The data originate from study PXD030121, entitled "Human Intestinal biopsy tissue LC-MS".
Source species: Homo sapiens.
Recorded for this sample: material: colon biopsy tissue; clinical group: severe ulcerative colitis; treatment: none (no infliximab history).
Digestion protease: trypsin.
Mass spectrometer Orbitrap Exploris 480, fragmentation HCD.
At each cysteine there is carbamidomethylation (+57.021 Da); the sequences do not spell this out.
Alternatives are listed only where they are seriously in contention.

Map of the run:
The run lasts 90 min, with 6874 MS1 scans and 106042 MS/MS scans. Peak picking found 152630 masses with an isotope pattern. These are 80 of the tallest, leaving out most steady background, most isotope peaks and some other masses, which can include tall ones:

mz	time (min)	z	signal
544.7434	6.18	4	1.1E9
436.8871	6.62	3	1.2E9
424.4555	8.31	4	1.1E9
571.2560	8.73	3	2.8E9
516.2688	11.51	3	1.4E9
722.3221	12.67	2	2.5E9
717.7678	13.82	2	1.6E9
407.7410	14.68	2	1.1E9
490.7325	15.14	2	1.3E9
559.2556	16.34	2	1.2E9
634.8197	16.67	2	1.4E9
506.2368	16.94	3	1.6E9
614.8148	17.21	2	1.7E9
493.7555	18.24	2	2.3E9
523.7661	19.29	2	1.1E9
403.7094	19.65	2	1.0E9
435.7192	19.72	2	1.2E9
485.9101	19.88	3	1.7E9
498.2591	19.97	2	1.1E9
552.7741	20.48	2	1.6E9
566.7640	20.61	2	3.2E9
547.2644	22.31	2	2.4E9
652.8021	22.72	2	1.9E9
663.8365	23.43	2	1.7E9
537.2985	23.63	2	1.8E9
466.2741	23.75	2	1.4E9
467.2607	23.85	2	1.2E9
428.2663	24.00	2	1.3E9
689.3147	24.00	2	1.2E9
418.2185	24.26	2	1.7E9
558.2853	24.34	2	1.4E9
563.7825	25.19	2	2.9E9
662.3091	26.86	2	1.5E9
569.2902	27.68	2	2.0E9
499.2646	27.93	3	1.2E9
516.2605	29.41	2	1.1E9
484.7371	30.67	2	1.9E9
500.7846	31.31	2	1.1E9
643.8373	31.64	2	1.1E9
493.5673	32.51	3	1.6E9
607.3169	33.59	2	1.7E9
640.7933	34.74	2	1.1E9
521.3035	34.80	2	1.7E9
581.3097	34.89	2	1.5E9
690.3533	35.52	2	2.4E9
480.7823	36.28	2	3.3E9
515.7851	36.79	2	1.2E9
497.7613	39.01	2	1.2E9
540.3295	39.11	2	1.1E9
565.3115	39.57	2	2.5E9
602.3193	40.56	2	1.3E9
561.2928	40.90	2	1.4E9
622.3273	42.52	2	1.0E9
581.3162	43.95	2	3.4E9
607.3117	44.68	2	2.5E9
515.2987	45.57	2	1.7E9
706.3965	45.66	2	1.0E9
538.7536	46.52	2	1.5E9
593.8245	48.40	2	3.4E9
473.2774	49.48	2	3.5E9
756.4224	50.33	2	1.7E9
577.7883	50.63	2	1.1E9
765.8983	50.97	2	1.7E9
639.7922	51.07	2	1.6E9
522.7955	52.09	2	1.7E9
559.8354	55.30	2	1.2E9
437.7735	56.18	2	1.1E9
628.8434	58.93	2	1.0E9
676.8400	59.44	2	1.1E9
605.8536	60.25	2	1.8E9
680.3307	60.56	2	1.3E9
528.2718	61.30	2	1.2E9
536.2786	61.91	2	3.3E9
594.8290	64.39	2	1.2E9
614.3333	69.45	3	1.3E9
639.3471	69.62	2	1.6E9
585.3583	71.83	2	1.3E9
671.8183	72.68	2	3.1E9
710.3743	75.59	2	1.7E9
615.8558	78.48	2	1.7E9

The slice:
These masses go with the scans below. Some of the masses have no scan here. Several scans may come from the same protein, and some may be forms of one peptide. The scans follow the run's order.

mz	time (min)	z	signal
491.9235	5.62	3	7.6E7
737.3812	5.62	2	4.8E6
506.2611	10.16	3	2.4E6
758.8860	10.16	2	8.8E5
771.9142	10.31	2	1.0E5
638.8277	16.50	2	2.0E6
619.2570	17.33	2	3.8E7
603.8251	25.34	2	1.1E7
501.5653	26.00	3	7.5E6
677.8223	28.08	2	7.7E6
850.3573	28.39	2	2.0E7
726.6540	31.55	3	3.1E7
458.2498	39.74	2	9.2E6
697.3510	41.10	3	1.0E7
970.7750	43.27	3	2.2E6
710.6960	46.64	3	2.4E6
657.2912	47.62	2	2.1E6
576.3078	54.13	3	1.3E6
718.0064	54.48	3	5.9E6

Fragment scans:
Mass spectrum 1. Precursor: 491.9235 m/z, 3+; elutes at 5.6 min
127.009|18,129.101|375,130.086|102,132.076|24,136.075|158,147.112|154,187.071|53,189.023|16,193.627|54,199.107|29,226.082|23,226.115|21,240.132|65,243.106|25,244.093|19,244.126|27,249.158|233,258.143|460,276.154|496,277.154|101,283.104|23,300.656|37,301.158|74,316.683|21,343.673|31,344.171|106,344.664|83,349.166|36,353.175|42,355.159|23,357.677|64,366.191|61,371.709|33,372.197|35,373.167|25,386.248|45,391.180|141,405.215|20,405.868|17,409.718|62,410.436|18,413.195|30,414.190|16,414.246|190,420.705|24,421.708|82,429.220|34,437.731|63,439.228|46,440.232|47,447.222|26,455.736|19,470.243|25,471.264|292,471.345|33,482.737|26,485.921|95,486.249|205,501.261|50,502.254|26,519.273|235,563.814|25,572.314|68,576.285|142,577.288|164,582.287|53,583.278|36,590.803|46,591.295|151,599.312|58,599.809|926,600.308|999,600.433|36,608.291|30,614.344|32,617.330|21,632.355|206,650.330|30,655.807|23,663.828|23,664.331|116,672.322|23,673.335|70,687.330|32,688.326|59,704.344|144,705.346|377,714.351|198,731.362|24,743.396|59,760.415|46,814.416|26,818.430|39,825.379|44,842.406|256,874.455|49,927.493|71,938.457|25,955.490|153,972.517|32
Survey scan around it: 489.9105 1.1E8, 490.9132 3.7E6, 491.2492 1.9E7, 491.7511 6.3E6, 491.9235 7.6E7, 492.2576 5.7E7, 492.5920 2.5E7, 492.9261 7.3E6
Explained peaks:
129.101  y1-H2O
130.086  y1-NH3
147.112  y1
187.071  internal GE
226.082  internal EN-H2O
243.106  internal NQ
244.093  internal EN
244.126  internal KD
258.143  y2-H2O
276.154  y2
300.656  b6++
301.158  b3
316.683  y5++
349.166  b7-NH3++
357.677  b7++
371.709  y6-H2O++
372.197  y6-NH3++
373.167  y3-H2O
386.248  a4
391.180  y3
413.195  b8-NH3++
414.246  b4
421.708  b8++
429.220  y7-NH3++
437.731  y7++
471.264  b5
485.921  parent-H2O+++
486.249  parent-NH3+++
501.261  y4-H2O
502.254  y8++
519.273  y4
572.314  a6
583.278  b6-NH3
590.803  b11-H2O++
591.295  b11-NH3++
599.809  b11++
600.308  b6
614.344  y5-H2O
632.355  y5
650.330  y12-H2O++
664.331  b12++
714.351  b7
743.396  y6-NH3
760.415  y6
814.416  a8
825.379  b8-NH3
842.406  b8
874.455  y7
927.493  a9
938.457  b9-NH3
955.490  b9
Top hit: RGSIGENQIKDEK [0.99]
Source protein: a variant or close relative of Caldesmon (CALD1, Q05682)

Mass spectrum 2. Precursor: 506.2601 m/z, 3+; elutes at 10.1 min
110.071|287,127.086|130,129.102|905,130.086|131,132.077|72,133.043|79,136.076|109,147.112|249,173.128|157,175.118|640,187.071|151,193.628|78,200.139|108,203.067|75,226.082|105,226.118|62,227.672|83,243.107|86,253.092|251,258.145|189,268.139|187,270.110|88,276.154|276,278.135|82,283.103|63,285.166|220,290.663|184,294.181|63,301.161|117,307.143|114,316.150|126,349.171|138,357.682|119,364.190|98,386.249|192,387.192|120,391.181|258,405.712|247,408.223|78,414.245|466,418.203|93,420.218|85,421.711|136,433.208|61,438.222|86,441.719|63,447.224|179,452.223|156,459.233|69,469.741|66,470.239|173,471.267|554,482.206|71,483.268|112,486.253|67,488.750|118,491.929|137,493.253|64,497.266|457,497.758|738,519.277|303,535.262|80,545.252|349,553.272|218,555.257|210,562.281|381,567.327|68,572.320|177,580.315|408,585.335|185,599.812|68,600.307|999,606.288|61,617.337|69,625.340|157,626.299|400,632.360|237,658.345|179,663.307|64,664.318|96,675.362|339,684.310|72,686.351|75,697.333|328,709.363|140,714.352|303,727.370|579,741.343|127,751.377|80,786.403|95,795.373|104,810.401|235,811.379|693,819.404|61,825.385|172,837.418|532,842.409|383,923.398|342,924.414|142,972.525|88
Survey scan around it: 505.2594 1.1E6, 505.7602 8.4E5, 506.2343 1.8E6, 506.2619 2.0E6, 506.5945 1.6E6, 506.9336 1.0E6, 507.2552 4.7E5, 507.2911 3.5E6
Against scan 1, this peptide measures about 43.01 Da heavier. The peaks in common include scan 1's b6, b7, b7++, b8, b8++, y1, y2 and y3. Shifted by that mass, divided by the ion's charge: scan 1's y4 to 562.281, y5 to 675.362, y7++ to 459.233.
Explained peaks:
129.102  y1-H2O
130.086  y1-NH3
147.112  y1
258.145  y2-H2O
276.154  y2
301.161  b3
357.682  b7++
386.249  a4
391.181  y3
414.245  b4
421.711  b8++
459.233  y7++
469.741  b9-NH3++
471.267  b5
545.252  y4-NH3
562.281  y4
599.812  y10-H2O++
600.307  b6
658.345  y5-NH3
675.362  y5
686.351  a7
714.352  b7
786.403  y6-NH3
825.385  b8-NH3
842.409  b8
Top hit: RGSIGENQIK(carb)DEK [0.90]
Source protein: a variant or close relative of Caldesmon (CALD1, Q05682)

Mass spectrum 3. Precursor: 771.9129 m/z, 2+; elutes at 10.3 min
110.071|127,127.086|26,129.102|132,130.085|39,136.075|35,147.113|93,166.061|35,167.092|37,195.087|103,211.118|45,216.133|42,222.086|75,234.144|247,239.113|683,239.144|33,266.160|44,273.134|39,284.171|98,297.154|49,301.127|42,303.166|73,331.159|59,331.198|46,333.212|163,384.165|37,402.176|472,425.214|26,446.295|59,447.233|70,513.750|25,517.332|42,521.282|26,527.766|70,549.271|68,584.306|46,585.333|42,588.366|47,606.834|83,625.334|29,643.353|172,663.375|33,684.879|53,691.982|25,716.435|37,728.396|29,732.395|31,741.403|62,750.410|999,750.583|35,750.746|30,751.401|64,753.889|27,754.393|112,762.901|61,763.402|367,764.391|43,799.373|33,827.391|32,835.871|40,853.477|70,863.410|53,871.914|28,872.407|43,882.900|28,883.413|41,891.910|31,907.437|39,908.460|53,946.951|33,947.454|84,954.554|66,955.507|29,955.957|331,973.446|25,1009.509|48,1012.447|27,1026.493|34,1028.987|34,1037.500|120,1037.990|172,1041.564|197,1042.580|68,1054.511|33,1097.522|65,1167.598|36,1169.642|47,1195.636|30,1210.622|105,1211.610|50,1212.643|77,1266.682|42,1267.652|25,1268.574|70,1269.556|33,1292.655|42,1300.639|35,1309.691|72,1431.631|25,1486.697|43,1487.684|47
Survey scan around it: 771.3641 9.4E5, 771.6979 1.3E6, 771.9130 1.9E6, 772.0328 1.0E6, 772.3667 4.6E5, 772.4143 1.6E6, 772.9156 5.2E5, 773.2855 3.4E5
Explained peaks:
110.071  imm. H
129.102  y1-H2O
130.085  y1-NH3
147.113  y1
216.133  y2-H2O
234.144  y2
303.166  a4
331.159  b4
333.212  y3
446.295  y4
513.750  b10++
517.332  y5
521.282  y10++
549.271  b11++
588.366  y6
606.834  y11++
684.879  y13++
716.435  y7
728.396  y14++
762.901  parent-H2O++
763.402  parent-NH3++
827.391  b8
853.477  y8
1026.493  b10
1041.564  y10
1097.522  b11
1195.636  y11-NH3
1210.622  b12
1292.655  b13-NH3
1309.691  b13
Top hit: SSGVK(carb)STHQAAIVSK [0.85]
Source protein: Caldesmon (CALD1, Q05682)

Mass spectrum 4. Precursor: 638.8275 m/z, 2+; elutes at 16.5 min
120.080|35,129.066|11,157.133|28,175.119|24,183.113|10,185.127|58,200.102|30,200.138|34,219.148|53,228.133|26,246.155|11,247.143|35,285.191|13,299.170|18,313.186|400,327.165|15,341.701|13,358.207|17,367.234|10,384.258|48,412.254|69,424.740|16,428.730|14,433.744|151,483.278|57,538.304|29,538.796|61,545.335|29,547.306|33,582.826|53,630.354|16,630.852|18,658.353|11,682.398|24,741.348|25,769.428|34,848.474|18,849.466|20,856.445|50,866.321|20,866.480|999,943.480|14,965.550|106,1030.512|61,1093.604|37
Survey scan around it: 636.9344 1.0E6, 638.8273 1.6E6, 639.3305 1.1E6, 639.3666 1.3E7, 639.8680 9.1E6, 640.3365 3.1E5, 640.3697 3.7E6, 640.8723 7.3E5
Explained peaks:
120.080  imm. F
219.148  a2
247.143  b2
358.207  y3
428.730  y9++
658.353  y7
856.445  y9
943.480  y10
1030.512  y11
Top hit: VFSSPTAAGTPNK [0.75]
Source protein: Caldesmon (CALD1, Q05682), if the peptide is right

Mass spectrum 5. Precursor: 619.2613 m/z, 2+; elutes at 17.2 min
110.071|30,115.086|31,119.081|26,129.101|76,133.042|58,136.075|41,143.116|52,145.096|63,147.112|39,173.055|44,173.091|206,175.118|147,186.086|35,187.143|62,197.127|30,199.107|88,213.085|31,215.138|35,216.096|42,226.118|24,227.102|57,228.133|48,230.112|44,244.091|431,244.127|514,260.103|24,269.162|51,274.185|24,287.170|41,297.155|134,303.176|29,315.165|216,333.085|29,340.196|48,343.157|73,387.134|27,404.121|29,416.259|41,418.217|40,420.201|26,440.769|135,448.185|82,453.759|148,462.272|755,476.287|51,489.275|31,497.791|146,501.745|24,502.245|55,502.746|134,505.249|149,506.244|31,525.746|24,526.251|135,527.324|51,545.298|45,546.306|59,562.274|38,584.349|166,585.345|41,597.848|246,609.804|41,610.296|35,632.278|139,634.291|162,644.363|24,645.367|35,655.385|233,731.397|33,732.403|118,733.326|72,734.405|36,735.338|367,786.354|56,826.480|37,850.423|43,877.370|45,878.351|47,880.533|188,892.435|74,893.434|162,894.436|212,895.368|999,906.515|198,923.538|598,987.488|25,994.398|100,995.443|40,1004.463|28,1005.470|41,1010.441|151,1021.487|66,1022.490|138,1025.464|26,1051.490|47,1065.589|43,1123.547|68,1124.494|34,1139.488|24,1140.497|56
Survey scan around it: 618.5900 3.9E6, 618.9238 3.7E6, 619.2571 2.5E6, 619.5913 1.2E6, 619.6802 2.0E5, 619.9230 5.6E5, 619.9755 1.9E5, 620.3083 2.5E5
Explained peaks:
133.042  imm. C(cam)
173.055  b2
175.118  y1
216.096  a3
244.091  b3
315.165  a4
343.157  b4
418.217  y3
448.185  y7++
505.249  y4
634.291  y5
735.338  y6
895.368  y7
Top hit: GDAVCTESGWR [0.99]
Source protein: Complement factor H (CFH, P08603)

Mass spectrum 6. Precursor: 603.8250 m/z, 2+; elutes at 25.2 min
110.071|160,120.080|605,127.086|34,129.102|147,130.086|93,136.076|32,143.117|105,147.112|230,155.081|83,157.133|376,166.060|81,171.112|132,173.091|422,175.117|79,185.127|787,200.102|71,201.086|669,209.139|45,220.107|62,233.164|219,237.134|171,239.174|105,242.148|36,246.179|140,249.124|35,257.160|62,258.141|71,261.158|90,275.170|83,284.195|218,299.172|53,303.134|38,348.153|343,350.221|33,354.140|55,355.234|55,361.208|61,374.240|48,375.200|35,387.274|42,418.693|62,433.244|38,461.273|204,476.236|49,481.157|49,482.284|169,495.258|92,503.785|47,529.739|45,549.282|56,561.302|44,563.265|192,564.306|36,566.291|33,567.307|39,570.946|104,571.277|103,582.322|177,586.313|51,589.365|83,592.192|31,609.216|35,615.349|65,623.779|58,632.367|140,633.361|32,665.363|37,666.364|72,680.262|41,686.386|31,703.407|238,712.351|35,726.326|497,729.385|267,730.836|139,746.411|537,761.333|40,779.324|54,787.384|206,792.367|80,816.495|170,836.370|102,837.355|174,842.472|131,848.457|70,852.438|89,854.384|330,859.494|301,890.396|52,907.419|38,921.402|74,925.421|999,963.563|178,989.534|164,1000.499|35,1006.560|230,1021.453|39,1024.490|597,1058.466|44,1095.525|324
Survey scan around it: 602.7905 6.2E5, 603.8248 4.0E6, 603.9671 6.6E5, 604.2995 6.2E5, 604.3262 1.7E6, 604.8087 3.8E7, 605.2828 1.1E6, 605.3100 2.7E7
Explained peaks:
120.080  imm. F
129.102  y1-H2O
130.086  y1-NH3
147.112  y1
173.091  a2
201.086  b2
257.160  y2-H2O
258.141  y2-NH3
275.170  y2
348.153  b3
374.240  y3
375.200  internal FLN
461.273  y4
503.785  y8++
615.349  y5-NH3
632.367  y5
729.385  y6-NH3
746.411  y6
842.472  y7-NH3
859.494  y7
989.534  y8-NH3
1006.560  y8
Top hit: AEFLNK(carb)SVQK [0.90]
Source protein: Caldesmon (CALD1, Q05682)

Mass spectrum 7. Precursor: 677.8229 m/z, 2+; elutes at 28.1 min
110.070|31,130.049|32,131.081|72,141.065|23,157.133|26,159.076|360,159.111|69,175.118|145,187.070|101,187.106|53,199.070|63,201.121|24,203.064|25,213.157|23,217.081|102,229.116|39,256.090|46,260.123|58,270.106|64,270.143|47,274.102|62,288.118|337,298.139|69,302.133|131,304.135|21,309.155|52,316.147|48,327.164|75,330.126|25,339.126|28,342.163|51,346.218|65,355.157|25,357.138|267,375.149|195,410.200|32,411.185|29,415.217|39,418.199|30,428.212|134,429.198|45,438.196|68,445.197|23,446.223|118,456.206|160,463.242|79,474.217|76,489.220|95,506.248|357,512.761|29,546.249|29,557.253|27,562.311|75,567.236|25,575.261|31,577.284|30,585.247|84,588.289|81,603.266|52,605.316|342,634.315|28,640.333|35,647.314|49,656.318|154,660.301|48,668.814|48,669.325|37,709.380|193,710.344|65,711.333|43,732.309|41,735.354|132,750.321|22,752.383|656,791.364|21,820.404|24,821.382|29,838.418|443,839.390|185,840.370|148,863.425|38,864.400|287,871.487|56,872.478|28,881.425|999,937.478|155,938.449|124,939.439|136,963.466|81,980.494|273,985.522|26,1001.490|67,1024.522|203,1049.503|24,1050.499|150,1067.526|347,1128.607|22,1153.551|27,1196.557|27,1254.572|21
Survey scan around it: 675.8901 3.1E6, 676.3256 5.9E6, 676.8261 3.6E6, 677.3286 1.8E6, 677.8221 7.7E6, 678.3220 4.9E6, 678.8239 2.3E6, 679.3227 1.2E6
Explained peaks:
131.081  a2
141.065  b2-H2O
159.076  b2
159.111  internal SV-CO
175.118  y1
187.070  internal GE
187.106  internal SV
199.070  internal ES-H2O
201.121  internal VE-CO
217.081  internal ES
229.116  internal VE
256.090  internal GES-H2O
260.123  a3
270.106  b3-H2O
274.102  internal GES
288.118  b3
298.139  internal ESV-H2O
316.147  internal ESV
346.218  y2
357.138  b4-H2O
375.149  b4
446.223  a5
456.206  b5-H2O
474.217  b5
489.220  y3-NH3
506.248  y3
585.247  b6-H2O
588.289  y4-NH3
605.316  y4
668.814  parent-H2O++
732.309  b7-H2O
735.354  y5-NH3
750.321  b7
752.383  y5
864.400  y6-NH3
881.425  y6
963.466  y7-NH3
980.494  y7
1050.499  y8-NH3
1067.526  y8
1196.557  y9
Top hit: TGESVEFVCK(carb)R [0.90]
Source protein: Complement factor H (CFH, P08603)

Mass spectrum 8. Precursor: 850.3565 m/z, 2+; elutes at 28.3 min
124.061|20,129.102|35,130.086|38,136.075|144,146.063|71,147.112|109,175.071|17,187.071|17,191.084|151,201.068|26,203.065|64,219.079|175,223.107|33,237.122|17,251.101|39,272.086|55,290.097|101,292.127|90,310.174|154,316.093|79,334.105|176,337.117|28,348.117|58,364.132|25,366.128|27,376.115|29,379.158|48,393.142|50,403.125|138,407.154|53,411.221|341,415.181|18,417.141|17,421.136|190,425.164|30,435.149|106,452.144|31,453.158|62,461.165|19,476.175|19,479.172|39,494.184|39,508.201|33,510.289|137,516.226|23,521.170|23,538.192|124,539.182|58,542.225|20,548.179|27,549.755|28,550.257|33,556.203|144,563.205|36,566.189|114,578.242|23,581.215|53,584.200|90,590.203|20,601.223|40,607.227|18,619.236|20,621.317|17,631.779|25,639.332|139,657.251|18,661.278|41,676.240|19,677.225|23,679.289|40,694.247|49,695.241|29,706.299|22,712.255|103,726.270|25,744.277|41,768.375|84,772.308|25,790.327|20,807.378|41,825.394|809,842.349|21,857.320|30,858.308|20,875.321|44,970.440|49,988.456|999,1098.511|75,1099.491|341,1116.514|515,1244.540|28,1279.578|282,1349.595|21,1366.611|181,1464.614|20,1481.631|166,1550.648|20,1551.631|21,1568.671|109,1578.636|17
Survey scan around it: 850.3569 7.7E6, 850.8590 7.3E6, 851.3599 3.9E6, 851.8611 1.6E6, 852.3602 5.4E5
Explained peaks:
129.102  y1-H2O
130.086  y1-NH3
136.075  imm. Y
147.112  y1
175.071  internal SD-CO
187.071  internal GE
191.084  a2
201.068  b2-H2O
203.065  internal SD
219.079  b2
223.107  internal SY-CO
251.101  internal SY
272.086  internal SDS-H2O
290.097  internal SDS
292.127  internal YQ
310.174  y2
316.093  b3-H2O
334.105  b3
348.117  internal DSY-H2O
366.128  internal DSY
379.158  internal SYQ
393.142  a4
403.125  b4-H2O
411.221  y3
415.181  internal GEEV
421.136  b4
453.158  internal SDSY
479.172  internal YGEE
494.184  internal DSYQ
510.289  y4
542.225  internal SYQY
549.755  y9-H2O++
550.257  y9-H2O++ isotope
556.203  a5
566.189  b5-H2O
584.200  b5
621.317  y5-H2O
631.779  y10-NH3++
639.332  y5
694.247  b6-H2O
712.255  b6
768.375  y6
807.378  y7-H2O
825.394  y7
875.321  b7
970.440  y8-H2O
988.456  y8
1098.511  y9-H2O
1099.491  y9-NH3
1116.514  y9
1279.578  y10
1366.611  y11
1464.614  y12-NH3
1481.631  y12
1550.648  y13-H2O
1551.631  y13-NH3
1568.671  y13
Top hit: MSDSYQYGEEVTYK [0.99]
Source protein: Complement factor H (CFH, P08603)

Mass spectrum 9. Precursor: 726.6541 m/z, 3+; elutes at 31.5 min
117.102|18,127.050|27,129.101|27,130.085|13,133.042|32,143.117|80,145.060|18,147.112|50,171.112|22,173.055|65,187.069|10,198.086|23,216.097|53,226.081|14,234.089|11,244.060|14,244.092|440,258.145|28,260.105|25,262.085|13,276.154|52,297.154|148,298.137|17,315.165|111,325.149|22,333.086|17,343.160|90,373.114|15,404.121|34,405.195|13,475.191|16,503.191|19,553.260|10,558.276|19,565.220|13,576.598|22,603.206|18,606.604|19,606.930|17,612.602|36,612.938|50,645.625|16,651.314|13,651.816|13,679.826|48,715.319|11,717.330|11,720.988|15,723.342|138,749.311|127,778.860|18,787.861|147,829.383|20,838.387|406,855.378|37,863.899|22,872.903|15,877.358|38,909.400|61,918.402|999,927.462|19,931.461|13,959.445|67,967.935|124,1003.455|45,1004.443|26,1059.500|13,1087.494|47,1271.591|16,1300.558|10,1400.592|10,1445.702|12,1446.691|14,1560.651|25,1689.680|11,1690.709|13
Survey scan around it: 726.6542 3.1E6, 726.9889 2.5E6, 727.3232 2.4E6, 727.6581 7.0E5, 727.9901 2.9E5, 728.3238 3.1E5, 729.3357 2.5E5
Compared with scan 5, this peptide measures about 940.43 Da heavier. The peaks in common include scan 5's b2, b3 and b4. Shifted by that mass, divided by the ion's charge: that scan's y7++ to 918.402 (y15++ here).
Explained peaks:
129.101  y1-H2O
130.085  y1-NH3
133.042  imm. C(cam)
143.117  internal AV-CO
145.060  a2
147.112  y1
171.112  internal AV
173.055  b2
187.069  internal DA
216.097  a3
226.081  b3-H2O
234.089  internal CT-CO
244.092  b3
258.145  y2-H2O
260.105  internal VC
262.085  internal CT
276.154  y2
315.165  a4
325.149  b4-H2O
343.160  b4
405.195  y3
475.191  a5
503.191  b5
558.276  y9++
565.220  y4
603.206  internal PSCEE
645.625  y16+++
651.314  y10++
651.816  y10++ isotope
679.826  y11++
715.319  b13++
723.342  y12++
749.311  y6
778.860  y13-H2O++
787.861  y13++
829.383  y14-H2O++
838.387  y14++
909.400  y15-H2O++
918.402  y15++
959.445  y8
967.935  y16++
1003.455  y17++
Top hit: GDAVCTESGWRPLPSCEEK [0.99]
Source protein: Complement factor H (CFH, P08603)

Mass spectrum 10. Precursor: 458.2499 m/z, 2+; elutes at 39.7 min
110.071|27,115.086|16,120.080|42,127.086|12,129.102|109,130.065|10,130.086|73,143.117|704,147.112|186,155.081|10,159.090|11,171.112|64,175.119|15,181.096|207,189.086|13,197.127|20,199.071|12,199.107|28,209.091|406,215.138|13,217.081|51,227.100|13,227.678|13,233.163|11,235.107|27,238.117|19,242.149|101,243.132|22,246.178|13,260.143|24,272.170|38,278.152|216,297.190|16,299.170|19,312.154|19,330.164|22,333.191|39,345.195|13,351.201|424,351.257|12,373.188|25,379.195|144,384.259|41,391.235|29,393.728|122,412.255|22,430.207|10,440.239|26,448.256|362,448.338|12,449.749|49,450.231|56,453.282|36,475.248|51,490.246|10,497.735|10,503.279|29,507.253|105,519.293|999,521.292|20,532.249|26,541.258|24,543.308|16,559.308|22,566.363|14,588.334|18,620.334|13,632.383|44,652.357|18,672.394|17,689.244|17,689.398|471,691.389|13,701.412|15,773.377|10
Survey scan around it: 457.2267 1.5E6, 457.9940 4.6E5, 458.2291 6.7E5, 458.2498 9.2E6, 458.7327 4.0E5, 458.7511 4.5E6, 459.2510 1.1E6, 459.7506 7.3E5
Explained peaks:
127.086  internal PG-CO
129.102  y1-H2O
130.086  y1-NH3
143.117  internal GI-CO
147.112  y1
155.081  internal PG
171.112  internal GI
199.107  a2
209.091  b2-H2O
227.100  b2
242.149  internal GIA
260.143  y2-H2O
278.152  y2
299.170  internal GIAG
373.188  internal AGLM
379.195  b4-H2O
391.235  y3
393.728  y8++
448.256  y4
450.231  b5-H2O
507.253  b6-H2O
519.293  y5
620.334  b7-H2O
689.398  y7
Top hit: EPGIAGLMK [0.99]
Source protein: Thymocyte nuclear protein 1 (THYN1, Q9P016)

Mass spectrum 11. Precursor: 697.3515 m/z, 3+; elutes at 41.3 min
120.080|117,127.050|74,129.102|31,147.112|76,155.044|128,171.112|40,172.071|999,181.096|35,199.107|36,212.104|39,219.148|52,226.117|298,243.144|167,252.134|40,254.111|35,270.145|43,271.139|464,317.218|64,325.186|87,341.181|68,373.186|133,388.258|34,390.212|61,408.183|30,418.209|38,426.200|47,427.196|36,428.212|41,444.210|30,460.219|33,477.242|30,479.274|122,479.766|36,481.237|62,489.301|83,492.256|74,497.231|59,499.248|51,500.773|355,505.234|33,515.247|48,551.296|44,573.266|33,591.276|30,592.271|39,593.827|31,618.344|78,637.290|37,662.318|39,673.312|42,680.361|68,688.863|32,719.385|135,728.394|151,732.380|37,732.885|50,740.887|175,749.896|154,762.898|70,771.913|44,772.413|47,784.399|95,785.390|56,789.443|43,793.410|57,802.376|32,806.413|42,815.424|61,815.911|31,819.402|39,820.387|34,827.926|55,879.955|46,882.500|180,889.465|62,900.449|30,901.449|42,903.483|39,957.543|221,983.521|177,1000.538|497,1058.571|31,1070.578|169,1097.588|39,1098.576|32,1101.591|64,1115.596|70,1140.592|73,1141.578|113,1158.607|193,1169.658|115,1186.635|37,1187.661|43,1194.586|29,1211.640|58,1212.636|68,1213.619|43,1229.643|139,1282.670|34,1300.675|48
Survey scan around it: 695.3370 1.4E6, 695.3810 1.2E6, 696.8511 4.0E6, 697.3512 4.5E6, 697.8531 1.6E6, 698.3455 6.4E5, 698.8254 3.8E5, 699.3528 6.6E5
Explained peaks:
120.080  imm. F
129.102  y1-H2O
147.112  y1
155.044  b2-NH3
171.112  internal GL
172.071  b2
181.096  internal PT-H2O
199.107  internal PT
212.104  internal PN
243.144  a3
252.134  internal PTA-H2O
254.111  b3-NH3
270.145  internal PTA
271.139  b3
317.218  y3
341.181  internal PTAA
388.258  y4
390.212  a4
418.209  b4
477.242  a5
489.301  y5
492.256  y9-NH3++
499.248  internal PTAAGT
500.773  y9++
505.234  b5
551.296  y10++
592.271  b6
618.344  y6
740.887  y15-H2O++
749.896  y15++
772.413  y7-NH3
784.399  y16-H2O++
789.443  y7
793.410  y16++
827.926  y17-H2O++
901.449  y18-H2O++
903.483  y8
983.521  y9-NH3
1000.538  y9
1101.591  y10
1140.592  y11-H2O
1141.578  y11-NH3
1158.607  y11
1211.640  y12-H2O
1212.636  y12-H2O isotope
1229.643  y12
1282.670  y13-H2O
1300.675  y13
Top hit: GNVFSSPTAAGTPNK(carb)ETAGLK [0.90]
Source protein: Caldesmon (CALD1, Q05682)

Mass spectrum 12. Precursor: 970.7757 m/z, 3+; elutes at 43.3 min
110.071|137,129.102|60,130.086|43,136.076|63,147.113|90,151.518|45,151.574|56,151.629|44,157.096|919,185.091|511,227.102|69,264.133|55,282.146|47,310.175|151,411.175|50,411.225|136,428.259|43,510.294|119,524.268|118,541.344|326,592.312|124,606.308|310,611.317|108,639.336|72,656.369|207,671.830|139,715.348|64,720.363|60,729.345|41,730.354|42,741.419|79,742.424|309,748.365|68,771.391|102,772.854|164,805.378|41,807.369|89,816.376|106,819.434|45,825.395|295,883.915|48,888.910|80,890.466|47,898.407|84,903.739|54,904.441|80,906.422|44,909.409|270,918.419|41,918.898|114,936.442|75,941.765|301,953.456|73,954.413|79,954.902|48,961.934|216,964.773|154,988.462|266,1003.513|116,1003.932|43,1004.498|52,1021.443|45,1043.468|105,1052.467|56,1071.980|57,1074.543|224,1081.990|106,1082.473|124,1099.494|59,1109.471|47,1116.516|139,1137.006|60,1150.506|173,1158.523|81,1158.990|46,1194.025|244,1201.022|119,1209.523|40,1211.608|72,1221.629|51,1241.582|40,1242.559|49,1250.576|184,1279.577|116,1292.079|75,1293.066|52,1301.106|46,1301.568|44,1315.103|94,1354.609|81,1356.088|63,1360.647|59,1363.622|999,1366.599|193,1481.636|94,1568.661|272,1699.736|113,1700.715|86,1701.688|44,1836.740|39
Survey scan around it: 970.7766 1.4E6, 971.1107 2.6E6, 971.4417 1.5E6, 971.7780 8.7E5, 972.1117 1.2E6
Against scan 8, the neutral mass is about 1210.61 Da heavier. The peaks in common include that scan's y5, y7, y8, y9, y10, y11, y12 and y13.
Explained peaks:
110.071  imm. H
129.102  y1-H2O
130.086  y1-NH3
136.076  imm. Y
147.113  y1
157.096  a2
185.091  b2
227.102  internal PE
264.133  b3-H2O
282.146  b3
310.175  y2
411.225  y3
510.294  y4
524.268  b5
606.308  b12++
639.336  y5
671.830  b13++
715.348  b14++
720.363  a7
730.354  b7-H2O
748.365  b7
772.854  b15++
805.378  b8
807.369  b16-H2O++
816.376  b16++
825.395  y7
888.910  b17-H2O++
904.441  b9
909.409  y24+++
918.898  y15++
941.765  y25+++
954.413  y16++
961.934  b18++
964.773  parent-H2O+++
988.462  y8
1003.513  b10
1003.932  y17++
1043.468  b19++
1071.980  b20++
1074.543  b11
1081.990  y19++
1099.494  y9-NH3
1116.516  y9
1150.506  y20++
1194.025  y21++
1201.022  b22++
1211.608  b12
1241.582  y22-H2O++
1250.576  b23++
1279.577  y10
1292.079  b24-H2O++
1301.106  b24++
1315.103  y23++
1354.609  y24-H2O++
1363.622  y24++
1366.599  y11
1481.636  y12
1568.661  y13
1699.736  y14
1836.740  y15
Top hit: SPPEISHGVVAHMSDSYQYGEEVTYK [0.99]
Source protein: Complement factor H (CFH, P08603)

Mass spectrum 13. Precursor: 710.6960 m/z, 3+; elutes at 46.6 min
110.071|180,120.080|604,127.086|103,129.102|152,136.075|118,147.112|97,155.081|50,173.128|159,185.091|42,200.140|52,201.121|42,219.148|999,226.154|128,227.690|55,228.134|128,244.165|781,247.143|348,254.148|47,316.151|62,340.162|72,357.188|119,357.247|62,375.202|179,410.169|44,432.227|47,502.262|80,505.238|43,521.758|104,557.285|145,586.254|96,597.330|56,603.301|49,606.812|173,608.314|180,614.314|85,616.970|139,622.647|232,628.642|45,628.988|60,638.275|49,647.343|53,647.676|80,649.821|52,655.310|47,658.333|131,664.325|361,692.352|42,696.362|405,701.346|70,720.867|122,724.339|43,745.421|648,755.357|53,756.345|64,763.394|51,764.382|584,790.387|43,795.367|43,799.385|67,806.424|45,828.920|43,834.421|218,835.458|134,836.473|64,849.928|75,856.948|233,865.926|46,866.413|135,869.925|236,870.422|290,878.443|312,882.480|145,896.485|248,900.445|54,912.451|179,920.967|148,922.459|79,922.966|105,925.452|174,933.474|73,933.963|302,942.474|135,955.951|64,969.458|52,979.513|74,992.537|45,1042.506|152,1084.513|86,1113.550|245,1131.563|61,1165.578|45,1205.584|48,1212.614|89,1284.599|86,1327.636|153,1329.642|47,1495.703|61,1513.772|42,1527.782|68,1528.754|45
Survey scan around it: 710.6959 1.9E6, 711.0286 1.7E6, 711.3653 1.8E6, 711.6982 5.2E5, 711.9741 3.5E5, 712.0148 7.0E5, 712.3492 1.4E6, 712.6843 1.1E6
Explained peaks:
110.071  imm. H
120.080  imm. F
127.086  internal PG-CO
129.102  y1-H2O
136.075  imm. Y
147.112  y1
155.081  internal PG
173.128  internal SI-CO
200.140  internal VQ-CO
201.121  internal SI
219.148  a2
226.154  y2-H2O
228.134  internal VQ
244.165  y2
247.143  b2
316.151  internal SID
357.188  b3-H2O
357.247  y3
375.202  b3
432.227  b4
502.262  internal PGYAL
521.758  y9++
606.812  y11++
664.325  y12++
720.867  y13++
745.421  y7
764.382  y14++
849.928  y15++
869.925  y16-NH3++
870.422  y16-NH3++ isotope
878.443  y16++
882.480  y8
933.474  y17-H2O++
933.963  y17-NH3++
942.474  y17++
1042.506  y9
1113.550  y10
1212.614  y11
1327.636  y12
Top hit: FVQGK(carb)SIDVACHPGYALPK [0.90]
Source protein: Complement factor H (CFH, P08603)

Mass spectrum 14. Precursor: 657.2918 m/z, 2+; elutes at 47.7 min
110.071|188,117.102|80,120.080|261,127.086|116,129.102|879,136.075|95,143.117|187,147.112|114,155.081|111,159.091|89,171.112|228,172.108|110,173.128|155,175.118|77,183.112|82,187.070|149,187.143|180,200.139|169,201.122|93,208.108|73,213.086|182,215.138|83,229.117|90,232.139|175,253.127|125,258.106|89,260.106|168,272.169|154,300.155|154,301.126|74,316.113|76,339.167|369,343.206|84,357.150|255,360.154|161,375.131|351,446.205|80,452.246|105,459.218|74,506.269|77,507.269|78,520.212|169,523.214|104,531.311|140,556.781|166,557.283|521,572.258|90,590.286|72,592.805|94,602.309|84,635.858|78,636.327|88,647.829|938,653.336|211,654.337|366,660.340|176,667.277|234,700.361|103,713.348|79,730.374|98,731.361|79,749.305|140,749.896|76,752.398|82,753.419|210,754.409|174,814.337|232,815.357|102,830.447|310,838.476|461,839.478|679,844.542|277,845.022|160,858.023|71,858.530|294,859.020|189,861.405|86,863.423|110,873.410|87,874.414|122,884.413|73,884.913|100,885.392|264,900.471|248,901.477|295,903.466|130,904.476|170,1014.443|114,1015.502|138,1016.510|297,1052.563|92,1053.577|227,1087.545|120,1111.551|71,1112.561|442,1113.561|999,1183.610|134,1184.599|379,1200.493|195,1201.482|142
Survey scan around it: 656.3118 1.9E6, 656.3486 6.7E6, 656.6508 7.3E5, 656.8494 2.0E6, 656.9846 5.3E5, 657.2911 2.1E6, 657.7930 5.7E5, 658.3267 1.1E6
Explained peaks:
110.071  imm. H
120.080  imm. F
136.075  imm. Y
143.117  a2
171.112  b2
300.155  b3
357.150  y3
520.212  y4
667.277  y5
814.337  y6
885.392  y7
1014.443  y8
1200.493  y10
Top hit: LGEEAFFYHSN [0.90]
Source protein: Thymocyte nuclear protein 1 (THYN1, Q9P016)

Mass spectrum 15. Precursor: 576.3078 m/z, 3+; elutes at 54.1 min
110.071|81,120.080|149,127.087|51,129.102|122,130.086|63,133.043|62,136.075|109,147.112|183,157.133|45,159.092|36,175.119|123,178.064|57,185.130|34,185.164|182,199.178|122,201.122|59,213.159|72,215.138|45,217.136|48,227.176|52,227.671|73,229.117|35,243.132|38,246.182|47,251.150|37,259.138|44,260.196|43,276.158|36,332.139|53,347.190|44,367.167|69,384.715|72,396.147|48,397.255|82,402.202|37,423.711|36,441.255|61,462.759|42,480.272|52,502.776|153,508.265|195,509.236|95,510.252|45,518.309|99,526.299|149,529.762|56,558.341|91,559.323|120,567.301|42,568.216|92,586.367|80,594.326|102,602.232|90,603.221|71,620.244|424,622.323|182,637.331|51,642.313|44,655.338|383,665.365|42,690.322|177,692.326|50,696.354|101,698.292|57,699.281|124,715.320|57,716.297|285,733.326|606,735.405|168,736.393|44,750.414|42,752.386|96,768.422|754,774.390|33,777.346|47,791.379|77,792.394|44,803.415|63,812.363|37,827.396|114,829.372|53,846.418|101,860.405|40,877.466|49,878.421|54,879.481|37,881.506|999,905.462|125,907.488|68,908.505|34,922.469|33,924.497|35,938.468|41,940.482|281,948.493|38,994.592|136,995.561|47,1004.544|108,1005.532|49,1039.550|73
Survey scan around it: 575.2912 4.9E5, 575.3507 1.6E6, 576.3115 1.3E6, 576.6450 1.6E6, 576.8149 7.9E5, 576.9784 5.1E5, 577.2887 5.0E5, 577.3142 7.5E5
Explained peaks:
110.071  imm. H
129.102  y1-H2O
130.086  y1-NH3
133.043  imm. C(cam)
147.112  y1
199.178  internal LI-CO
215.138  internal LE-CO
227.176  internal LI
243.132  internal LE
251.150  internal HL
260.196  y2
332.139  b2
367.167  b6++
384.715  y6++
396.147  internal EEH
397.255  y3
423.711  b7++
441.255  y7++
509.236  internal LEEH
526.299  y4
602.232  b5-H2O
603.221  b5-NH3
620.244  b5
637.331  y5-H2O
655.338  y5
715.320  b6-H2O
716.297  b6-NH3
733.326  b6
750.414  y6-H2O
768.422  y6
846.418  b7
881.506  y7
994.592  y8
Top hit: (carb)-CKSSNLIILEEHLK [0.90]
Source protein: Complement factor H (CFH, P08603)

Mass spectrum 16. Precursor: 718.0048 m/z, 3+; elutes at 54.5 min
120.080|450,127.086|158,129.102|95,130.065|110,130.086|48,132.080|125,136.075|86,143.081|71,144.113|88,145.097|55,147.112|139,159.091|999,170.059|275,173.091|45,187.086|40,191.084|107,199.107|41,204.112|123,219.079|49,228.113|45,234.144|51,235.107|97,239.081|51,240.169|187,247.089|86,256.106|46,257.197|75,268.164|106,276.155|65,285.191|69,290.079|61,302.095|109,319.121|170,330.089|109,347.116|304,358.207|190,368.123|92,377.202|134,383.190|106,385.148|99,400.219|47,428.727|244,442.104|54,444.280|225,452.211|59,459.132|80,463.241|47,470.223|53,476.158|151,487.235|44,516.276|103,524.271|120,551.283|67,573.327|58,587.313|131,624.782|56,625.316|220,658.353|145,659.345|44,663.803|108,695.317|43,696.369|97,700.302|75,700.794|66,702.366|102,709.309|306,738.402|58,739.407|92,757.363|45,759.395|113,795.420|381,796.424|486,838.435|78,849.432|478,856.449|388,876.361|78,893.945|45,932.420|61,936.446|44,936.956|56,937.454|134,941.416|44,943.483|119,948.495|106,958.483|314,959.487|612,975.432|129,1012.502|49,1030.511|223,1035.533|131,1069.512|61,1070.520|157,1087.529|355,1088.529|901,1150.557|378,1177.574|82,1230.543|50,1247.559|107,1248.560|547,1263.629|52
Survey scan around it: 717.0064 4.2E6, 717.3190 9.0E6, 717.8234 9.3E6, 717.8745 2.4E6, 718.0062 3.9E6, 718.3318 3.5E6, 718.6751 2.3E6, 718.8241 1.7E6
Explained peaks:
120.080  imm. F
129.102  y1-H2O
130.086  y1-NH3
147.112  y1
159.091  imm. W
191.084  a2
219.079  b2
358.207  y3
428.727  y9++
463.241  y10-H2O++
516.276  y5
587.313  y6
658.353  y7
759.395  y8
838.435  y9-H2O
856.449  y9
876.361  b7
943.483  y10
975.432  b8
1012.502  y11-H2O
1030.511  y11
1177.574  y12
Top hit: SMWEK(carb)GNVFSSPTAAGTPNK [0.85]
Source protein: Caldesmon (CALD1, Q05682)

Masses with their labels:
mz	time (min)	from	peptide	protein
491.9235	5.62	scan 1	RGSIGENQIKDEK	a variant or close relative of CALD1
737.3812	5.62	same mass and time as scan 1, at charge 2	RGSIGENQIKDEK	a variant or close relative of CALD1
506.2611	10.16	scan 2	RGSIGENQIK(carb)DEK	a variant or close relative of CALD1
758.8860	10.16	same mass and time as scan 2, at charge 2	RGSIGENQIK(carb)DEK	a variant or close relative of CALD1
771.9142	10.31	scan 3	SSGVK(carb)STHQAAIVSK	CALD1
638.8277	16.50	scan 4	VFSSPTAAGTPNK (uncertain)	CALD1, if the peptide is right
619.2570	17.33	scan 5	GDAVCTESGWR	CFH
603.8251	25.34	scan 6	AEFLNK(carb)SVQK	CALD1
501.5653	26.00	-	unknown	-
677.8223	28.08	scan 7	TGESVEFVCK(carb)R	CFH
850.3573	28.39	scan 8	MSDSYQYGEEVTYK	CFH
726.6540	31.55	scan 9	GDAVCTESGWRPLPSCEEK	CFH
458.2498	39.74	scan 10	EPGIAGLMK	THYN1
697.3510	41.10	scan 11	GNVFSSPTAAGTPNK(carb)ETAGLK	CALD1
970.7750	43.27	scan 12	SPPEISHGVVAHMSDSYQYGEEVTYK	CFH
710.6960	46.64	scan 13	FVQGK(carb)SIDVACHPGYALPK	CFH
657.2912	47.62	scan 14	LGEEAFFYHSN	THYN1
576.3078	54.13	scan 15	(carb)-CKSSNLIILEEHLK	CFH
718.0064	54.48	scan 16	SMWEK(carb)GNVFSSPTAAGTPNK	CALD1

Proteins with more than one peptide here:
- Scans 1, 2, 3, 6, 11 and 16: 5 peptides of Caldesmon (CALD1, Q05682) or of its close relatives. Scan 4 may belong here too.
- Scans 5, 7, 8, 9, 12, 13 and 15: 7 peptides of Complement factor H (CFH, P08603). These scans cover residues 247-265, 406-424, 753-766, 933-958 and 1193-1203 of its 1231 residues.
- Scans 10 and 14: 2 peptides of Thymocyte nuclear protein 1 (THYN1, Q9P016). These scans cover residues 107-117 and 120-128 of its 225 residues.